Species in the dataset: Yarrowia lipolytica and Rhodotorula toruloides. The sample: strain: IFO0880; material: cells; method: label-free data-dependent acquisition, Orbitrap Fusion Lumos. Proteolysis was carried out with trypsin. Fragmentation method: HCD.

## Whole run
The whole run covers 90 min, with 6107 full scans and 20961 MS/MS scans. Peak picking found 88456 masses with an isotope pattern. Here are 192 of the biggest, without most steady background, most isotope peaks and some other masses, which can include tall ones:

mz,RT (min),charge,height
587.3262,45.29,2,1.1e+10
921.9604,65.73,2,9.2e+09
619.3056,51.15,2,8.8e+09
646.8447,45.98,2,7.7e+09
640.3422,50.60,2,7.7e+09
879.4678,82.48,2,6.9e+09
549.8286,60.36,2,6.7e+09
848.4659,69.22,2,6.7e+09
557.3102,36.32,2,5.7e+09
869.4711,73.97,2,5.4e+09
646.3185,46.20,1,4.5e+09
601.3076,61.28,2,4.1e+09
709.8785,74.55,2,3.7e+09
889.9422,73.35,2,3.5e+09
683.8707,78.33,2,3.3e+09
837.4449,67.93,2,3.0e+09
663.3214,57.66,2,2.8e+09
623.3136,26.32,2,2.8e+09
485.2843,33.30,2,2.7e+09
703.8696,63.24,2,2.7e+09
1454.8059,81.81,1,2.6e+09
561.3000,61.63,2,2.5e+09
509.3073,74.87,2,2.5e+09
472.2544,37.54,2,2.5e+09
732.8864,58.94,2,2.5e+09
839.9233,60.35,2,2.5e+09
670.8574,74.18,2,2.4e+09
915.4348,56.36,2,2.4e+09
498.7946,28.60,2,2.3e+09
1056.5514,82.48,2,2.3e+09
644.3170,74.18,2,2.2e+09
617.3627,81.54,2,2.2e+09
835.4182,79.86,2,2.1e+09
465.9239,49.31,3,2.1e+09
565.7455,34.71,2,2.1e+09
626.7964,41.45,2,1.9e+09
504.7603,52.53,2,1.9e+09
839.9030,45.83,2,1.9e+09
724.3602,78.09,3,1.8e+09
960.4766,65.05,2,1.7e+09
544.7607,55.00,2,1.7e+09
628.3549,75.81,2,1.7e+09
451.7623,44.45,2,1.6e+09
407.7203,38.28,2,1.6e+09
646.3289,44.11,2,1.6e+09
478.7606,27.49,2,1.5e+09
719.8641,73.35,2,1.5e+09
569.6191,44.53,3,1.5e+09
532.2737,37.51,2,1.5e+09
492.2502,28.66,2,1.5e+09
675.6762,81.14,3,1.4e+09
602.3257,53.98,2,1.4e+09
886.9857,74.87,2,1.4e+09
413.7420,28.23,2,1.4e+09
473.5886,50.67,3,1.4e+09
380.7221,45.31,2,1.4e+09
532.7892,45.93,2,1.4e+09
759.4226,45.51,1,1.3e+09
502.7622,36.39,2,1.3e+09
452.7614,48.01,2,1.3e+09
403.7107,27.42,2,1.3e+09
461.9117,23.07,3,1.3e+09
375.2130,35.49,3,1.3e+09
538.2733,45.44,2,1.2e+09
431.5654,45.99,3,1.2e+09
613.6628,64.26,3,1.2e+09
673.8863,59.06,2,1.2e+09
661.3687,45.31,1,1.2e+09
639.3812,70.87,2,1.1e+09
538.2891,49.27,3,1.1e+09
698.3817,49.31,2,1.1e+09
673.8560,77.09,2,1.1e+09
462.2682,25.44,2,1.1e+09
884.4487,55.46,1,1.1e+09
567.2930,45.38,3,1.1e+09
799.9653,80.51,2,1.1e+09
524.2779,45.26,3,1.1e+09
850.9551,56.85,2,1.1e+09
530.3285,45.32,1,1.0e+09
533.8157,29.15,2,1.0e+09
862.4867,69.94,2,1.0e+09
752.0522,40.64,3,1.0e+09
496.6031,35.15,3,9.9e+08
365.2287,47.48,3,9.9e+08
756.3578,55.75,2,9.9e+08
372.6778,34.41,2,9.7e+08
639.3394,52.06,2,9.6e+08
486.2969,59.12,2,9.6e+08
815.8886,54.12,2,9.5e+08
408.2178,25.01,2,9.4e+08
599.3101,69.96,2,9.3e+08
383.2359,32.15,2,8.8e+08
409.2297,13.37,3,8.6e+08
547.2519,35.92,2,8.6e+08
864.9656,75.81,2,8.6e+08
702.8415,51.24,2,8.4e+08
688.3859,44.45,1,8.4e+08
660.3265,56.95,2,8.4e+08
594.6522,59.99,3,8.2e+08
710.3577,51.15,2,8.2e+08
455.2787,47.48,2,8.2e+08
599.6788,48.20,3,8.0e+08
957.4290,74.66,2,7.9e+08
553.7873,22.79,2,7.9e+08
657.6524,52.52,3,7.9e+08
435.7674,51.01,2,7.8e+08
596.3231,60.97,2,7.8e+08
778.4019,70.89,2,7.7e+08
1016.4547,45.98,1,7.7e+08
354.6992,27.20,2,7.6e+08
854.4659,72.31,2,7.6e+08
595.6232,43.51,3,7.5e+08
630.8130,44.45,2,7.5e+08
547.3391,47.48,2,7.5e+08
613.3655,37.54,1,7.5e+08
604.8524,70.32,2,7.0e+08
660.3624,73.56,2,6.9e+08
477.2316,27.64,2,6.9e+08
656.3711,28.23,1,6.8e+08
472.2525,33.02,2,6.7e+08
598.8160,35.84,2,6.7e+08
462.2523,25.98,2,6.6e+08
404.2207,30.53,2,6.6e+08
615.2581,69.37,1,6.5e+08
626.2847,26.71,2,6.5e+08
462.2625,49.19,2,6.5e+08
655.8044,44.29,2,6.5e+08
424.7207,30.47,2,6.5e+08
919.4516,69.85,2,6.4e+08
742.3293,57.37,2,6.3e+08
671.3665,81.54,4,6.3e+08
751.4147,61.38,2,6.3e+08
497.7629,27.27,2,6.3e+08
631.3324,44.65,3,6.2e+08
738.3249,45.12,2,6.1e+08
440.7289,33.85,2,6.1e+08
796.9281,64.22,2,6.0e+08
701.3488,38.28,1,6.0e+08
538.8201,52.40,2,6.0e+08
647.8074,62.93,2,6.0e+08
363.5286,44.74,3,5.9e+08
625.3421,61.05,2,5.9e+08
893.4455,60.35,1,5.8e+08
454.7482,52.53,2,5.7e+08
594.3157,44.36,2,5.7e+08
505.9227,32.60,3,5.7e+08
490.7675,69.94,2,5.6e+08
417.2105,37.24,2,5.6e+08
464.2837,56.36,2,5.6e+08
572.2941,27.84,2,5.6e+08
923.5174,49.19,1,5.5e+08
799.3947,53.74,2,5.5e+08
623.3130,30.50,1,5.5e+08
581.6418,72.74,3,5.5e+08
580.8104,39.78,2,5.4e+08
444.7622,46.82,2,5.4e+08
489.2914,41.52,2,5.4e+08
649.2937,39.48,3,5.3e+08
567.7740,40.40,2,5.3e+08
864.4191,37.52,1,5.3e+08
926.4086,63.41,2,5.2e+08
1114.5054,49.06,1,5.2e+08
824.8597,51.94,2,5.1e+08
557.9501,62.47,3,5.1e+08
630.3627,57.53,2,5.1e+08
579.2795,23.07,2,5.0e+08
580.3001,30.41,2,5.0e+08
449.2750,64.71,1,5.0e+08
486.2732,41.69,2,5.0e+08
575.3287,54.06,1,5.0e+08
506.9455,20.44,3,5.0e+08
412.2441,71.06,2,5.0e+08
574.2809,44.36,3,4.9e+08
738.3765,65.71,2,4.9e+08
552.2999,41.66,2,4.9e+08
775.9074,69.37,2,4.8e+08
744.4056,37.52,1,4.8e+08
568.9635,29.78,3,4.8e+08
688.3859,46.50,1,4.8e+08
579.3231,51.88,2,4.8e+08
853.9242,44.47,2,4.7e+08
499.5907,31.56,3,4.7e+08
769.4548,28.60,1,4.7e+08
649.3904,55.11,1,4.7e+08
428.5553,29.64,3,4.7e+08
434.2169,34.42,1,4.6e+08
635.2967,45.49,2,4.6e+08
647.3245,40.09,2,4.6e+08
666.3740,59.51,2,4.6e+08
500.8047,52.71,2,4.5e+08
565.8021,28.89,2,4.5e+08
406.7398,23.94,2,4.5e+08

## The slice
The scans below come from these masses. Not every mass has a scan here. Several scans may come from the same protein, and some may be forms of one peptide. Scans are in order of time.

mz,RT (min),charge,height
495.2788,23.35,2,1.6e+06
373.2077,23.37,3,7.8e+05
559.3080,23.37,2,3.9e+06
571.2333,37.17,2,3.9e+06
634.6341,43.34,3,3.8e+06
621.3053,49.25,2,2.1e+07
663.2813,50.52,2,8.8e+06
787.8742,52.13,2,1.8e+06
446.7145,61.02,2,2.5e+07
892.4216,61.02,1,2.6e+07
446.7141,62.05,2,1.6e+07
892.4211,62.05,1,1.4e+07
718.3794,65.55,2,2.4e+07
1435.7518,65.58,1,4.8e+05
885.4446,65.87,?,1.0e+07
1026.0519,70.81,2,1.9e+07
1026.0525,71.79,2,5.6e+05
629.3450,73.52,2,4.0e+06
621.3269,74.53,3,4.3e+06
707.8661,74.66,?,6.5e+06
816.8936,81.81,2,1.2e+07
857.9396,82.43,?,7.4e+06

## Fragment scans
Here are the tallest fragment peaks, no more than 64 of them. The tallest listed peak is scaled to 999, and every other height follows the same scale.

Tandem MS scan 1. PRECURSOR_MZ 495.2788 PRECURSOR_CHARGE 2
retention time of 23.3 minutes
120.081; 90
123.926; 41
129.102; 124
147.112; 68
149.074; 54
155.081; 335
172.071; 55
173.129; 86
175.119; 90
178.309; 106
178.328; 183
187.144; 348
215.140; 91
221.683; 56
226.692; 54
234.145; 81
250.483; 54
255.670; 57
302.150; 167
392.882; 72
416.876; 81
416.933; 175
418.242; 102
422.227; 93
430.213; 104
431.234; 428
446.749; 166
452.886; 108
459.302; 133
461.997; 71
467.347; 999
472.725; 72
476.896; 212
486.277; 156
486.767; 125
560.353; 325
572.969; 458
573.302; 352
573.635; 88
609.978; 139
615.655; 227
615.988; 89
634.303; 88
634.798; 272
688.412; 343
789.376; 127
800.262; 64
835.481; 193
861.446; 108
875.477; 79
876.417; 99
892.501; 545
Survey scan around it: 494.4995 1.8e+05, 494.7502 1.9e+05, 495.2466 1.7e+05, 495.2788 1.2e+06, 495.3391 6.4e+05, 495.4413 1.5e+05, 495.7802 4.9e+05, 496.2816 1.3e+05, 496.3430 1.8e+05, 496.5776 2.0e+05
Peak labels: y1 at 147.112, y4 at 459.302, y5 at 560.353, y6 at 688.412, y7 at 835.481, y7(2+) at 418.242, y8 at 892.501, y8(2+) at 446.749, b2 at 155.081, b3 at 302.150, b4 at 430.213, b8(2+) at 422.227, y1-H2O at 129.102, y8-NH3 at 875.477, prec-H2O(2+) at 486.277, prec-NH3(2+) at 486.767, F immonium at 120.081
Proposed peptide: PGFQTGVRK, probability 99%

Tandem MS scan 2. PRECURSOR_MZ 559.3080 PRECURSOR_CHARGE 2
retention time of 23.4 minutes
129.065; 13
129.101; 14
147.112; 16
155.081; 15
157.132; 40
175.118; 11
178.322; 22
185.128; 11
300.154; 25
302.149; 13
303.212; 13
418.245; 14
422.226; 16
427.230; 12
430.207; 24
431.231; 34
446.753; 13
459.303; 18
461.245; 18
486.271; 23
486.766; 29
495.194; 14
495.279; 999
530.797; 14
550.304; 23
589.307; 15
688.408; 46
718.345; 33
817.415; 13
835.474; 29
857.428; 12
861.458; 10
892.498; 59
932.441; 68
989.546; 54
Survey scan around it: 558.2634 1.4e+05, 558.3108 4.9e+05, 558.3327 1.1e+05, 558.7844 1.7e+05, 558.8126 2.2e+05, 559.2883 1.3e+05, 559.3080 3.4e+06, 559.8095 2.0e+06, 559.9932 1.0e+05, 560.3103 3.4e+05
Compared with scan 1, this peptide measures about 128.06 Da heavier. The two peak together, so the shorter may have broken off the longer in the ion source. Recurring here: scan 1's y1, y4, y6, y7, y7(2+), y8 and y8(2+). Moved by the same mass: that scan's b3 to 430.207 (b5 here).
Peak labels: y1 at 147.112, y2 at 303.212, y4 at 459.303, y6 at 688.408, y7 at 835.474, y7(2+) at 418.245, y8 at 892.498, y8(2+) at 446.753, y9 at 989.546, y9(2+) at 495.279, y10(2+) at 530.797, b2 at 129.065, b5 at 430.207, y1-H2O at 129.101, y9-H2O(2+) at 486.271, y9-NH3(2+) at 486.766, prec-H2O(2+) at 550.304, internal PG at 155.081, internal PGF at 302.149
Proposed peptide: GAPGFQTGVRK, probability 99%

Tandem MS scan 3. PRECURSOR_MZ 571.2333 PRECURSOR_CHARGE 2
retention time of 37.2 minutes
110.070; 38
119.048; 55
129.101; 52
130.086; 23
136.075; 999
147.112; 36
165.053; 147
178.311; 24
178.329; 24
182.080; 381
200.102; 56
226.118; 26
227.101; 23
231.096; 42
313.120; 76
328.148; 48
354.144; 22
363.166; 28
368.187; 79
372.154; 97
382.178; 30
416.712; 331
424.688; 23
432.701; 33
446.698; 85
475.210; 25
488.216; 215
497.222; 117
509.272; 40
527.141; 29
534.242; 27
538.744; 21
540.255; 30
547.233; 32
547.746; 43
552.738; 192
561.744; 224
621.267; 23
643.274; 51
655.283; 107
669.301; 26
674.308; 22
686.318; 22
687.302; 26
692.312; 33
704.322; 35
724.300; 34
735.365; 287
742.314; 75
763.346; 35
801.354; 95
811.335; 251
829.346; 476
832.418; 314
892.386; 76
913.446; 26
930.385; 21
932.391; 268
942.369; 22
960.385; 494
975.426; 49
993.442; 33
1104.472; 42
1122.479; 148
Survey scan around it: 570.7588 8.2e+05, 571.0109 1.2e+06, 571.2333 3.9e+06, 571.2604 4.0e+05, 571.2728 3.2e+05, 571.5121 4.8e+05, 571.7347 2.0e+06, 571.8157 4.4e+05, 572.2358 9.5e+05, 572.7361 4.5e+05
Peak labels: y1 at 182.080, y2 at 313.120, b4 at 540.255, b5 at 655.283, b5(2+) at 328.148, b6 at 742.314, b7 at 829.346, b8 at 960.385, b6-H2O at 724.300, b7-H2O at 811.335, b8-H2O at 942.369, a7 at 801.354, a8 at 932.391, Y immonium at 136.075
Proposed peptide: RYGYDSSMY, probability 99%

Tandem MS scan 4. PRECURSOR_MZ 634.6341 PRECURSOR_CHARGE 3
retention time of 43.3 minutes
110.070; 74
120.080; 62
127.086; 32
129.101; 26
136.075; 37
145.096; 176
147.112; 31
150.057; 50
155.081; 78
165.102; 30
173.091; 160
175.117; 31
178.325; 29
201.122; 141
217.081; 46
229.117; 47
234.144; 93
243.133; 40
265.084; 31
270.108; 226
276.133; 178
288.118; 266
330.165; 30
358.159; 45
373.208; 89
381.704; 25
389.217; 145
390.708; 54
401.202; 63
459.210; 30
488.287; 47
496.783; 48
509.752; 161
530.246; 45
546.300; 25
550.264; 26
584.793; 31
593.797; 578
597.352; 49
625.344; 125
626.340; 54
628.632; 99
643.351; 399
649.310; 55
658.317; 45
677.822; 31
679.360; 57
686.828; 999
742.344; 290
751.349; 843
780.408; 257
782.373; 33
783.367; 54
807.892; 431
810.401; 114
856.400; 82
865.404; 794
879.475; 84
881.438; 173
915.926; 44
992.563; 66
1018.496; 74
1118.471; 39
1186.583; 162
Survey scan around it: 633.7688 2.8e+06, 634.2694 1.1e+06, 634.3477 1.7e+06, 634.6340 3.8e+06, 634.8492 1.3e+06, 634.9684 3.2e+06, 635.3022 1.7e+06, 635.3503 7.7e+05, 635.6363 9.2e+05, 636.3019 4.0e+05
Peak labels: y1 at 147.112, y2 at 234.144, y7 at 679.360, y8 at 810.401, y9 at 881.438, y10 at 1018.496, y10(2+) at 509.752, y12 at 1186.583, y12(2+) at 593.797, y13(2+) at 658.317, y14(2+) at 686.828, y15(2+) at 751.349, y16(2+) at 807.892, y17(2+) at 865.404, y18(2+) at 915.926, b2 at 173.091, b3 at 288.118, b4 at 401.202, b5 at 530.246, y1-H2O at 129.101, y12-H2O(2+) at 584.793, y13-H2O(2+) at 649.310, y14-H2O(2+) at 677.822, y15-H2O(2+) at 742.344, y17-H2O(2+) at 856.400, b2-H2O at 155.081, b3-H2O at 270.108, a2 at 145.096, a4 at 373.208, prec-H2O(3+) at 628.632, internal SL at 201.122, internal TD at 217.081, internal DL at 229.117, internal LE at 243.133, internal TDL at 330.165, internal DLE at 358.159, internal TDLE at 459.210, H immonium at 110.070
Proposed peptide: ATDLEGEPAHAMSSASLSK, probability 99%

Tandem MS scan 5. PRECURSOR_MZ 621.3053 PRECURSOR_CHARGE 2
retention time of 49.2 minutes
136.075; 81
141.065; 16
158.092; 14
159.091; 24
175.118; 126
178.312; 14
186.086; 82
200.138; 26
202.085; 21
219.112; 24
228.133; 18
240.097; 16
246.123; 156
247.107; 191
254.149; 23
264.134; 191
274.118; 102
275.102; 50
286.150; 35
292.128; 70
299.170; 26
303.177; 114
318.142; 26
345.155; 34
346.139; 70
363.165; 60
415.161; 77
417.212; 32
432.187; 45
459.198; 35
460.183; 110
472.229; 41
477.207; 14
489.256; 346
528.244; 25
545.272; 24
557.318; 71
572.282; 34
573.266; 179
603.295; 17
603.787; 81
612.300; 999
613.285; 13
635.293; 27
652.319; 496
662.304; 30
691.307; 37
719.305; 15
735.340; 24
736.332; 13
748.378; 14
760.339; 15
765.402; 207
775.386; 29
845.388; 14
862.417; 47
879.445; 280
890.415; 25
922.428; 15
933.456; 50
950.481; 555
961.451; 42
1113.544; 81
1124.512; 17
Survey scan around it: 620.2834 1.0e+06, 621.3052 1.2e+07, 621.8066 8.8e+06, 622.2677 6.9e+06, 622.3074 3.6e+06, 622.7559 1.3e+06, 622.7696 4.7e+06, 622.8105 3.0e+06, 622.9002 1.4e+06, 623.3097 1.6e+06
Peak labels: y1 at 175.118, y2 at 303.177, y3 at 489.256, y4 at 652.319, y5 at 765.402, y6 at 879.445, y7 at 950.481, y8 at 1113.544, b2 at 292.128, b3 at 363.165, b4 at 477.207, y1-NH3 at 158.092, y2-NH3 at 286.150, y3-NH3 at 472.229, y4-NH3 at 635.293, y5-NH3 at 748.378, y6-NH3 at 862.417, y7-NH3 at 933.456, b2-H2O at 274.118, b2-NH3 at 275.102, b3-H2O at 345.155, b3-NH3 at 346.139, b4-H2O at 459.198, b4-NH3 at 460.183, b5-H2O at 572.282, b5-NH3 at 573.266, b6-H2O at 735.340, b6-NH3 at 736.332, a2 at 264.134, prec-H2O(2+) at 612.300, internal AN at 186.086, internal NL-CO at 200.138, internal NL at 228.133, internal ANL at 299.170, Y immonium at 136.075, W immonium at 159.091
Proposed peptide: QYANLYWQR, probability 99%

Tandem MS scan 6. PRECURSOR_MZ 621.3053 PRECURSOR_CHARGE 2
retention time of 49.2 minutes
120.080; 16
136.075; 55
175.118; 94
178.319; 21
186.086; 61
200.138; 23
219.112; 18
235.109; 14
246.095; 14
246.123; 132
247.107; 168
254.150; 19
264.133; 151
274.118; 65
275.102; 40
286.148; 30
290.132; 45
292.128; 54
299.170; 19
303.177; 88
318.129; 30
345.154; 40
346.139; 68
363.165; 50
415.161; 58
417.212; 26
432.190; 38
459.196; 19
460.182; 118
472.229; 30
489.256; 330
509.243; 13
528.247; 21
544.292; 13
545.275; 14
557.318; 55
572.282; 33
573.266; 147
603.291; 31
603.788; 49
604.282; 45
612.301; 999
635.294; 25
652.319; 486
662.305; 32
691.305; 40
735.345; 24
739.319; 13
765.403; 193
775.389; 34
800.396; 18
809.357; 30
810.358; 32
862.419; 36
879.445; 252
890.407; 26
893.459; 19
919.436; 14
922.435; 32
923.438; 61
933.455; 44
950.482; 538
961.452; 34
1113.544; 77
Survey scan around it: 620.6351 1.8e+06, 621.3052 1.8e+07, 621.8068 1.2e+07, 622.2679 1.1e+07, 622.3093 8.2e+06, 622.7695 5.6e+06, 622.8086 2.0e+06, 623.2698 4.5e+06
The same precursor as scan 5 and at about the same time. The peaks in common include that scan's y1, y2, y3, y4, y5, y6, y7 and y8.
Peak labels: y1 at 175.118, y2 at 303.177, y3 at 489.256, y4 at 652.319, y5 at 765.403, y6 at 879.445, y7 at 950.482, y8 at 1113.544, b2 at 292.128, b3 at 363.165, y2-NH3 at 286.148, y3-NH3 at 472.229, y4-NH3 at 635.294, y6-NH3 at 862.419, y7-NH3 at 933.455, b2-H2O at 274.118, b2-NH3 at 275.102, b3-H2O at 345.154, b3-NH3 at 346.139, b4-H2O at 459.196, b4-NH3 at 460.182, b5-H2O at 572.282, b5-NH3 at 573.266, b6-H2O at 735.345, a2 at 264.133, prec-H2O(2+) at 612.301, internal AN at 186.086, internal YA at 235.109, internal ANL at 299.170, Y immonium at 136.075
Proposed peptide: QYANLYWQR, probability 99%

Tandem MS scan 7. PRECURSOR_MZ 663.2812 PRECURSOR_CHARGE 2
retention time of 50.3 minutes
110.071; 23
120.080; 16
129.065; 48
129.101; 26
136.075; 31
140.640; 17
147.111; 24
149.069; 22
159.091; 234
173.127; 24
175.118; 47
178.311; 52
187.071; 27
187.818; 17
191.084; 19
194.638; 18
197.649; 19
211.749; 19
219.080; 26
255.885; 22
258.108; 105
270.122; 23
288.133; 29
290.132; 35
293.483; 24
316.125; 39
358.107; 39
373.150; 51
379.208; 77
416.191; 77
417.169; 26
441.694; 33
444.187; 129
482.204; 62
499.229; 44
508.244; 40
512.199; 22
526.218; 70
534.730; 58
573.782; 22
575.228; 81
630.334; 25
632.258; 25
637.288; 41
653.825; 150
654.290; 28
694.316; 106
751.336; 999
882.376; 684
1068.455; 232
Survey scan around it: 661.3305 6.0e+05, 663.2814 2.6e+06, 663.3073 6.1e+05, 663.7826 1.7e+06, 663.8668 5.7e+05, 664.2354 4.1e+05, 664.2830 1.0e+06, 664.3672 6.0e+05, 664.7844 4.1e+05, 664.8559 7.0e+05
Peak labels: y1 at 175.118, y3 at 379.208, y4 at 508.244, y5 at 637.288, y6 at 694.316, y7 at 751.336, y8 at 882.376, y8(2+) at 441.694, y9 at 1068.455, y9(2+) at 534.730, b2 at 129.065, b3 at 258.108, b4 at 444.187, b5 at 575.228, b6 at 632.258, y9-NH3(2+) at 526.218, a4 at 416.191, internal GE at 187.071, internal GEW at 373.150, F immonium at 120.080, W immonium at 159.091
Proposed peptide: AGEWMGGEEGFR, probability 99%

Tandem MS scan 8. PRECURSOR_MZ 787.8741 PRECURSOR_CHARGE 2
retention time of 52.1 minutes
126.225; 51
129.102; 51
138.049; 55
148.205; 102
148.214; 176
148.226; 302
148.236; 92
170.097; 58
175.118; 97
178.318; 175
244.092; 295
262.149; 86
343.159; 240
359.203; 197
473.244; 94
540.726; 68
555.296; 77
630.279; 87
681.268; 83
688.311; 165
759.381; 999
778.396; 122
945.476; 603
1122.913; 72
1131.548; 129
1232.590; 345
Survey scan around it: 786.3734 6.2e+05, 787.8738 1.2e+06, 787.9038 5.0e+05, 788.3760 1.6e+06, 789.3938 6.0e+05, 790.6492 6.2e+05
Peak labels: y1 at 175.118, y2 at 262.149, y3 at 359.203, y9 at 945.476, y9(2+) at 473.244, y11 at 1131.548, y12 at 1232.590, b2 at 244.092, b3 at 343.159, b6 at 630.279
Proposed peptide: NEVTGEPGIGFDPSR, probability 99%

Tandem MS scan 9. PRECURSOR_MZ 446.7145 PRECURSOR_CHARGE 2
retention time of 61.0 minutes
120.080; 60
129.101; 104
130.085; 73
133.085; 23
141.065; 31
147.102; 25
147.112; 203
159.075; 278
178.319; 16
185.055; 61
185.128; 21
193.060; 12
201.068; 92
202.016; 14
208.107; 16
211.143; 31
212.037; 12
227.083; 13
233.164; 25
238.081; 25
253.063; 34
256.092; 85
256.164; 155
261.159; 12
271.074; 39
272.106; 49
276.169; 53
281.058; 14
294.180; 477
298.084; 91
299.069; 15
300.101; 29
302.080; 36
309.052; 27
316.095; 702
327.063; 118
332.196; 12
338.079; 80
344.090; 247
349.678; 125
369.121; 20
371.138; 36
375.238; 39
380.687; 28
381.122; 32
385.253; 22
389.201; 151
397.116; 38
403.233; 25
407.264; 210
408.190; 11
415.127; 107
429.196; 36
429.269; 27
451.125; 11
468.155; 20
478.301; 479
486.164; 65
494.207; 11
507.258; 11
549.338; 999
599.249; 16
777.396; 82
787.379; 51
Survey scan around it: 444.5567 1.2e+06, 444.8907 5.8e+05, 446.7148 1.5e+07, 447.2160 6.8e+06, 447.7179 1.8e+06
Peak labels: y1 at 147.112, y2 at 294.180, y3 at 407.264, y4 at 478.301, y5 at 549.338, y6 at 777.396, y6(2+) at 389.201, b2 at 344.090, b3 at 415.127, b4 at 486.164, b5 at 599.249, y1-H2O at 129.101, y1-NH3 at 130.085, y2-H2O at 276.169, y6-NH3(2+) at 380.687, b3-H2O at 397.116, b4-H2O at 468.155, a2 at 316.095, internal AL at 185.128, internal LF-CO at 233.164, internal AAL at 256.164, internal LF at 261.159, internal C[+125.0477]A-CO at 272.106, internal C[+125.0477]A at 300.101, internal ALF at 332.196, internal C[+125.0477]AA at 371.138, internal AALF at 403.233, F immonium at 120.080
Proposed peptide: DC[+125.0477]AALFK, probability 99%

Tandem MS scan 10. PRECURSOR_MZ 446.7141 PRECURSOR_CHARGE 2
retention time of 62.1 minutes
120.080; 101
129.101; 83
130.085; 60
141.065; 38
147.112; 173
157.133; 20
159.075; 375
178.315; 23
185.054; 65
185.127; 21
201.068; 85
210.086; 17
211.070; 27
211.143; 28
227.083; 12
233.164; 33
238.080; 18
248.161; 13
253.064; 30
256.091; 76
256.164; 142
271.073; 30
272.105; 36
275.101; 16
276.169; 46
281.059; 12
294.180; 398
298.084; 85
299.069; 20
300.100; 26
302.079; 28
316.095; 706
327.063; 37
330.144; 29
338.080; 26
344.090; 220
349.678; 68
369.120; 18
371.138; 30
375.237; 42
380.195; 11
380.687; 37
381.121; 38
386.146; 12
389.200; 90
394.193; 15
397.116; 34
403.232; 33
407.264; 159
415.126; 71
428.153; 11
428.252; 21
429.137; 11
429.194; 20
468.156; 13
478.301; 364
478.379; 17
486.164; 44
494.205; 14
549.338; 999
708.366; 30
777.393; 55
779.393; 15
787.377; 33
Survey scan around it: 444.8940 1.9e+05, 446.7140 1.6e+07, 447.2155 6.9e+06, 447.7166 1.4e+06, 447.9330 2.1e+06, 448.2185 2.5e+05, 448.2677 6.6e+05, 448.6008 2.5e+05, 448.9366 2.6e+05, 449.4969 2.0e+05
Same precursor as scan 9. Shared peaks include scan 9's b4, y1, y2, y3, y4, y5, y6 and y6(2+).
Peak labels: y1 at 147.112, y2 at 294.180, y3 at 407.264, y4 at 478.301, y5 at 549.338, y6 at 777.393, y6(2+) at 389.200, b2 at 344.090, b3 at 415.126, b4 at 486.164, y1-H2O at 129.101, y1-NH3 at 130.085, y2-H2O at 276.169, y6-NH3(2+) at 380.687, b3-H2O at 397.116, b4-H2O at 468.156, a2 at 316.095, internal AL-CO at 157.133, internal AL at 185.127, internal AAL at 256.164, internal C[+125.0477]A-CO at 272.105, internal C[+125.0477]A at 300.100, internal C[+125.0477]AA at 371.138, internal AALF at 403.232, F immonium at 120.080
Proposed peptide: DC[+125.0477]AALFK, probability 99%

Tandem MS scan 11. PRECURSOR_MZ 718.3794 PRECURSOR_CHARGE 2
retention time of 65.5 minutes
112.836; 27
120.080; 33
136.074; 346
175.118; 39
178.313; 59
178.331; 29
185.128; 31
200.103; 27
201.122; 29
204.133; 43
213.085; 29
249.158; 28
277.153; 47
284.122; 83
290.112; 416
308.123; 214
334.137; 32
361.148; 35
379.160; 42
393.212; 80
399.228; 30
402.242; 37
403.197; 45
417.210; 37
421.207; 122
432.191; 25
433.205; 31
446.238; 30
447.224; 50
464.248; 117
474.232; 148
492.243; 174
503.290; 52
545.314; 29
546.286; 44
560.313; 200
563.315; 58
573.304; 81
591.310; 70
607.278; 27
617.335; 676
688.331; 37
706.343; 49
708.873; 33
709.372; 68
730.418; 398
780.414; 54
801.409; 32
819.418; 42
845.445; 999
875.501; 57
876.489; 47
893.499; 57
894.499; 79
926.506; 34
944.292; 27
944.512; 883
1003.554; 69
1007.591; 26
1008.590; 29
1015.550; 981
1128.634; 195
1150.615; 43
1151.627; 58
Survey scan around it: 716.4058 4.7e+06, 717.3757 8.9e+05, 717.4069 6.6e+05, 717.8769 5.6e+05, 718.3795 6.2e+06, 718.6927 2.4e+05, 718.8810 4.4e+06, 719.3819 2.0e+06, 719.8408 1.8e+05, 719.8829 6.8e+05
Peak labels: y1 at 175.118, y3 at 402.242, y4 at 503.290, y5 at 560.313, y6 at 617.335, y7 at 730.418, y8 at 845.445, y9 at 944.512, y10 at 1015.550, y11 at 1128.634, b3 at 308.123, b4 at 421.207, b5 at 492.243, b6 at 591.310, b7 at 706.343, b8 at 819.418, y9-H2O at 926.506, y9-NH3(2+) at 464.248, b3-H2O at 290.112, b4-H2O at 403.197, b5-H2O at 474.232, b6-H2O at 573.304, b7-H2O at 688.331, b8-H2O at 801.409, a4 at 393.212, a6 at 563.315, prec-H2O(2+) at 709.372, internal LA at 185.128, internal YL-CO at 249.158, internal YL at 277.153, Y immonium at 136.074
Proposed peptide: GSYLAVDLGGTNLR, probability 99%

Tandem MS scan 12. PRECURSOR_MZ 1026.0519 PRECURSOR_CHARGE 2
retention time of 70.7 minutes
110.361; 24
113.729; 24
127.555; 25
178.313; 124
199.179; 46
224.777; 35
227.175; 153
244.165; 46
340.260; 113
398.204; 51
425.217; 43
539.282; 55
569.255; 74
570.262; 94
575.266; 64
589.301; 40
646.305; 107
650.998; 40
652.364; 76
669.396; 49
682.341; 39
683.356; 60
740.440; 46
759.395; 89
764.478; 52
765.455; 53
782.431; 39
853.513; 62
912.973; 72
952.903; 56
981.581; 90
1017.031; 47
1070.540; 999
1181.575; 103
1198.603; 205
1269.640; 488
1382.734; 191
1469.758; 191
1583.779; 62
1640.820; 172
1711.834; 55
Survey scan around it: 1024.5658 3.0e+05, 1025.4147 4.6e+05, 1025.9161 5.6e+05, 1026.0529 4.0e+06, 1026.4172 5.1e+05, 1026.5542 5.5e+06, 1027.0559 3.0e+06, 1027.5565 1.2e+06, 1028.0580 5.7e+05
Peak labels: y2 at 244.165, y5 at 575.266, y6 at 646.305, y7 at 759.395, y10 at 1070.540, y11 at 1198.603, y12 at 1269.640, y13 at 1382.734, y14 at 1469.758, y15 at 1583.779, y16 at 1640.820, y17 at 1711.834, y18(2+) at 912.973, b2 at 227.175, b3 at 340.260, b7 at 669.396, b9 at 853.513, b10 at 981.581, y11-NH3 at 1181.575, y13-NH3(2+) at 683.356, b7-NH3 at 652.364, b8-H2O at 764.478, b8-NH3 at 765.455, a2 at 199.179, prec-H2O(2+) at 1017.031
Proposed peptide: LILAGNSLAQPDVIASDEPK, probability 99%

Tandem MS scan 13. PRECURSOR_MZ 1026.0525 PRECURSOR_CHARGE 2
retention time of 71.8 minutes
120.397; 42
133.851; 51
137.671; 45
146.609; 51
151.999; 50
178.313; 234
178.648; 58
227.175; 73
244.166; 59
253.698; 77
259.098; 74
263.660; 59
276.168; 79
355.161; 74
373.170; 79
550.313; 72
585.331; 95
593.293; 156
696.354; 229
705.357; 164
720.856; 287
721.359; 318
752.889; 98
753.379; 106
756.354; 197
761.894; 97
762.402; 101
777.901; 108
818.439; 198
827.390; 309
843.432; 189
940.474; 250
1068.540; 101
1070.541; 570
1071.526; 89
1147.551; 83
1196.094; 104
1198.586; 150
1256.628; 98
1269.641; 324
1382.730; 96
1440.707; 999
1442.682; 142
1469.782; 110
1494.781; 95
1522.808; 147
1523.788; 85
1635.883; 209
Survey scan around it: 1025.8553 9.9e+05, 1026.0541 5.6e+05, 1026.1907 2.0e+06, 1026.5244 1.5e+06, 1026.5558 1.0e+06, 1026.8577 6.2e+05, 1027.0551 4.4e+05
The same precursor as scan 12. The peaks in common include scan 12's b2, y2, y10, y11, y12 and y13.
Peak labels: y2 at 244.166, y10 at 1070.541, y11 at 1198.586, y12 at 1269.641, y13 at 1382.730, b2 at 227.175
Proposed peptide: LILAGNSLAQPDVIASDEPK, probability 90%
Probably mixed in: GNATTLREPPLGDSILPSSTQLAYSTETR (3+), giving y2 at 276.168, y5 at 593.293, y6 at 756.354, y7 at 827.390, b8 at 843.432, y8 at 940.474, y9 at 1068.540, y13 at 1440.707, b16 at 1635.883

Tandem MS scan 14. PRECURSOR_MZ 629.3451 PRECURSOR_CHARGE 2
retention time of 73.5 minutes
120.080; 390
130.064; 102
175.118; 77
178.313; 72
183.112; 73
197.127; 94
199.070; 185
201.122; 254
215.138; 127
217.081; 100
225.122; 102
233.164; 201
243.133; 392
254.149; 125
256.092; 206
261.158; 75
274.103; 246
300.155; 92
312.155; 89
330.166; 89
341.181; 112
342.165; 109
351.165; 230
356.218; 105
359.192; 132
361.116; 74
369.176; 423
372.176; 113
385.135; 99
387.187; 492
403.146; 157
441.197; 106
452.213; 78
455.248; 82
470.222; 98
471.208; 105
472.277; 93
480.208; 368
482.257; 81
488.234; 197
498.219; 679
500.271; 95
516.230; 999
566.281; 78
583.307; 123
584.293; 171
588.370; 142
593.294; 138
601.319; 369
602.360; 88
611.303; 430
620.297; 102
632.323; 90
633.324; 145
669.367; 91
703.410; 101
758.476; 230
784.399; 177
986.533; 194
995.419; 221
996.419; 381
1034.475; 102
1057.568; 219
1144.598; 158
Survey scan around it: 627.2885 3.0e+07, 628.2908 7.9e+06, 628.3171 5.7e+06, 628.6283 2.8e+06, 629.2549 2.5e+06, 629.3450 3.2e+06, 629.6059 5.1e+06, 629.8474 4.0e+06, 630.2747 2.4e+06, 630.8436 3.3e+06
Peak labels: y6 at 588.370, y8 at 758.476, y9 at 986.533, y10 at 1057.568, y11 at 1144.598, b2 at 201.122, b2-H2O at 183.112, b3-H2O at 254.149
Proposed peptide: LSAC[+125.0477]GIAAIVSK, probability 90%

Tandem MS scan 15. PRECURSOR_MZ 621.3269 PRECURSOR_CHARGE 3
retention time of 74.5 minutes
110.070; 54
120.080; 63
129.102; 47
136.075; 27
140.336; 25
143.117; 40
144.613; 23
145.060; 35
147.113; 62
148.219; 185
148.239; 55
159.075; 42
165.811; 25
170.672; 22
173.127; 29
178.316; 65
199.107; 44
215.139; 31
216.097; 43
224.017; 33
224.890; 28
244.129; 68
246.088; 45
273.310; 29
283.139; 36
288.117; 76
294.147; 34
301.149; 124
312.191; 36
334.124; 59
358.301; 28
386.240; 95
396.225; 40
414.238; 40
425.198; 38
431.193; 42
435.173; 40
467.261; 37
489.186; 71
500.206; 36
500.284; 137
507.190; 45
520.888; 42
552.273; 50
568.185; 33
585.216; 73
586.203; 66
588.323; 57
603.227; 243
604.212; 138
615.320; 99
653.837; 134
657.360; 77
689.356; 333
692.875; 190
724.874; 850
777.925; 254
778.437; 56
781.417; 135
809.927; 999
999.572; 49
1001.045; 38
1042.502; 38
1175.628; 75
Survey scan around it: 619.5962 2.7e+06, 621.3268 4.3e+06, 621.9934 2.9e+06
Peak labels: y1 at 147.113, y2 at 294.147, y10 at 1175.628, y10(2+) at 588.323, y11(2+) at 653.837, y12(2+) at 689.356, y13(2+) at 724.874, y14(2+) at 781.417, y15(2+) at 809.927, b2 at 145.060, b3 at 244.129, b4 at 301.149, b5 at 414.238, y1-H2O at 129.102, y12-CH4SO(2+) at 657.360, y13-CH4SO(2+) at 692.875, y15-CH4SO(2+) at 777.925, b4-H2O at 283.139, b5-H2O at 396.225, b6-H2O at 467.261, a5 at 386.240, prec-H2O(3+) at 615.320, internal DLMM[+15.9949] at 507.190
Proposed peptide: SGVGIAAMGVLRPDLMM[+15.9949]K, probability 85% or SGVGIAAMGVLRPDLM[+15.9949]MK, probability 10%
Same sequence; the site is what is uncertain.

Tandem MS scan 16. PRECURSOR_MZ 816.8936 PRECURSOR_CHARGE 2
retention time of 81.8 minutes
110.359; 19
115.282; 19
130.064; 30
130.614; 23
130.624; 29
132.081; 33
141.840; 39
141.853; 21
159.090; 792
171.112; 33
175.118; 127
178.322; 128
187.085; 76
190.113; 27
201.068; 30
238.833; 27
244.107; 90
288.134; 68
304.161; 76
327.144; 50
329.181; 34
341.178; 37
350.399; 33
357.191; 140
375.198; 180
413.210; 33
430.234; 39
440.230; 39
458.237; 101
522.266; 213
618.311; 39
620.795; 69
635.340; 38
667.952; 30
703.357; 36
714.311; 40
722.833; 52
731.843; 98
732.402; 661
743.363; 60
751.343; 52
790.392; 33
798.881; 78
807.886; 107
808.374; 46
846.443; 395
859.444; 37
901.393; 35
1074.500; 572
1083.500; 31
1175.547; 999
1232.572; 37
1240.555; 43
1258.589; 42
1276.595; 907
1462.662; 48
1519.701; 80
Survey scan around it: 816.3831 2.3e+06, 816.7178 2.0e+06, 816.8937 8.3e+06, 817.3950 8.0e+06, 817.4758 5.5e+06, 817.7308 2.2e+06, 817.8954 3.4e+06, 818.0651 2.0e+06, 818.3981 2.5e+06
Peak labels: y1 at 175.118, y2 at 304.161, y3 at 375.198, y4 at 522.266, y6 at 732.402, y7 at 846.443, y8 at 1074.500, y9 at 1175.547, y10 at 1276.595, y11 at 1462.662, y11(2+) at 731.843, y12 at 1519.701, b2 at 171.112, b3 at 357.191, b4 at 458.237, b10 at 1258.589, y11-H2O(2+) at 722.833, y12-H2O(2+) at 751.343, b4-H2O at 440.230, prec-H2O(2+) at 807.886, prec-NH3(2+) at 808.374, internal GW at 244.107, internal WT at 288.134, W immonium at 159.090
Proposed peptide: LGWTTC[+125.0477]NPIFAER, probability 99%

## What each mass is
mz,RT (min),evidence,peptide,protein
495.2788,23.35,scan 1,PGFQTGVRK,Uncharacterized protein (A0A2T0AF08)
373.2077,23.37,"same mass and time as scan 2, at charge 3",GAPGFQTGVRK,Uncharacterized protein (A0A2T0AF08)
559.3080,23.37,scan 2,GAPGFQTGVRK,Uncharacterized protein (A0A2T0AF08)
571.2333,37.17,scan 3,RYGYDSSMY,DNA-directed DNA polymerase (A0A061AEH1)
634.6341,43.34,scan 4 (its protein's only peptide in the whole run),ATDLEGEPAHAMSSASLSK,BY PROTMAP: gi|342318908|gb|EGU10864.1| RNA binding protein [Rhodotorula glutinis ATCC 204091] (A0A0K3CPZ8) (rests on one peptide)
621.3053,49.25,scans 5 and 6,QYANLYWQR,DNA-directed DNA polymerase (A0A061AEH1)
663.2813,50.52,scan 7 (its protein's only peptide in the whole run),AGEWMGGEEGFR,Proteophosphoglycan ppg4 (A0A0K3CQC2) (rests on one peptide)
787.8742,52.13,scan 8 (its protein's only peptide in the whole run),NEVTGEPGIGFDPSR,Uncharacterized protein (A0A0K3C961) (rests on one peptide)
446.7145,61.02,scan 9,DC[+125.0477]AALFK,Phosphotransferase (A0A0K3C5R0)
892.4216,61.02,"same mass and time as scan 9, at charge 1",DC[+125.0477]AALFK,Phosphotransferase (A0A0K3C5R0)
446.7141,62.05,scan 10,DC[+125.0477]AALFK,Phosphotransferase (A0A0K3C5R0)
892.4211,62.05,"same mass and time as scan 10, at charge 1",DC[+125.0477]AALFK,Phosphotransferase (A0A0K3C5R0)
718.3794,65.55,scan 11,GSYLAVDLGGTNLR,Phosphotransferase (A0A0K3C5R0)
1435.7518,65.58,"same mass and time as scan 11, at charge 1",GSYLAVDLGGTNLR,Phosphotransferase (A0A0K3C5R0)
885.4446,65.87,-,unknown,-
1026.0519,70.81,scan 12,LILAGNSLAQPDVIASDEPK,DNA-directed DNA polymerase (A0A061AEH1)
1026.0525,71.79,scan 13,LILAGNSLAQPDVIASDEPK,DNA-directed DNA polymerase (A0A061AEH1)
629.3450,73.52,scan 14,LSAC[+125.0477]GIAAIVSK,Phosphotransferase (A0A0K3C5R0)
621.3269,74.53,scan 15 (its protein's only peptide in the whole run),SGVGIAAMGVLRPDLMM[+15.9949]K (site uncertain),V-type proton ATPase proteolipid subunit (A0A061BCF8) (rests on one peptide)
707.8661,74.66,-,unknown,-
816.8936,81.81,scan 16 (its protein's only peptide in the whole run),LGWTTC[+125.0477]NPIFAER,Pyridoxal phosphate-dependent transferase (A0A0K3CFD0) (rests on one peptide)
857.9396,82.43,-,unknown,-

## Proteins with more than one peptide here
- Scans 1 and 2: 2 peptides of Uncharacterized protein (AAT19DRAFT_12019, A0A2T0AF08). These scans cover residues 52-62 of its 142 residues.
- Scans 3, 5, 6, 12 and 13: 3 peptides of DNA-directed DNA polymerase (RHTO0S_01e10374g, A0A061AEH1). These scans cover residues 34-42, 240-259 and 262-270 of its 455 residues.
- Scans 9, 10, 11 and 14: 3 peptides of Phosphotransferase (FGENESH: predicted gene_2.69, A0A0K3C5R0). These scans cover residues 117-130, 228-234 and 434-445 of its 525 residues.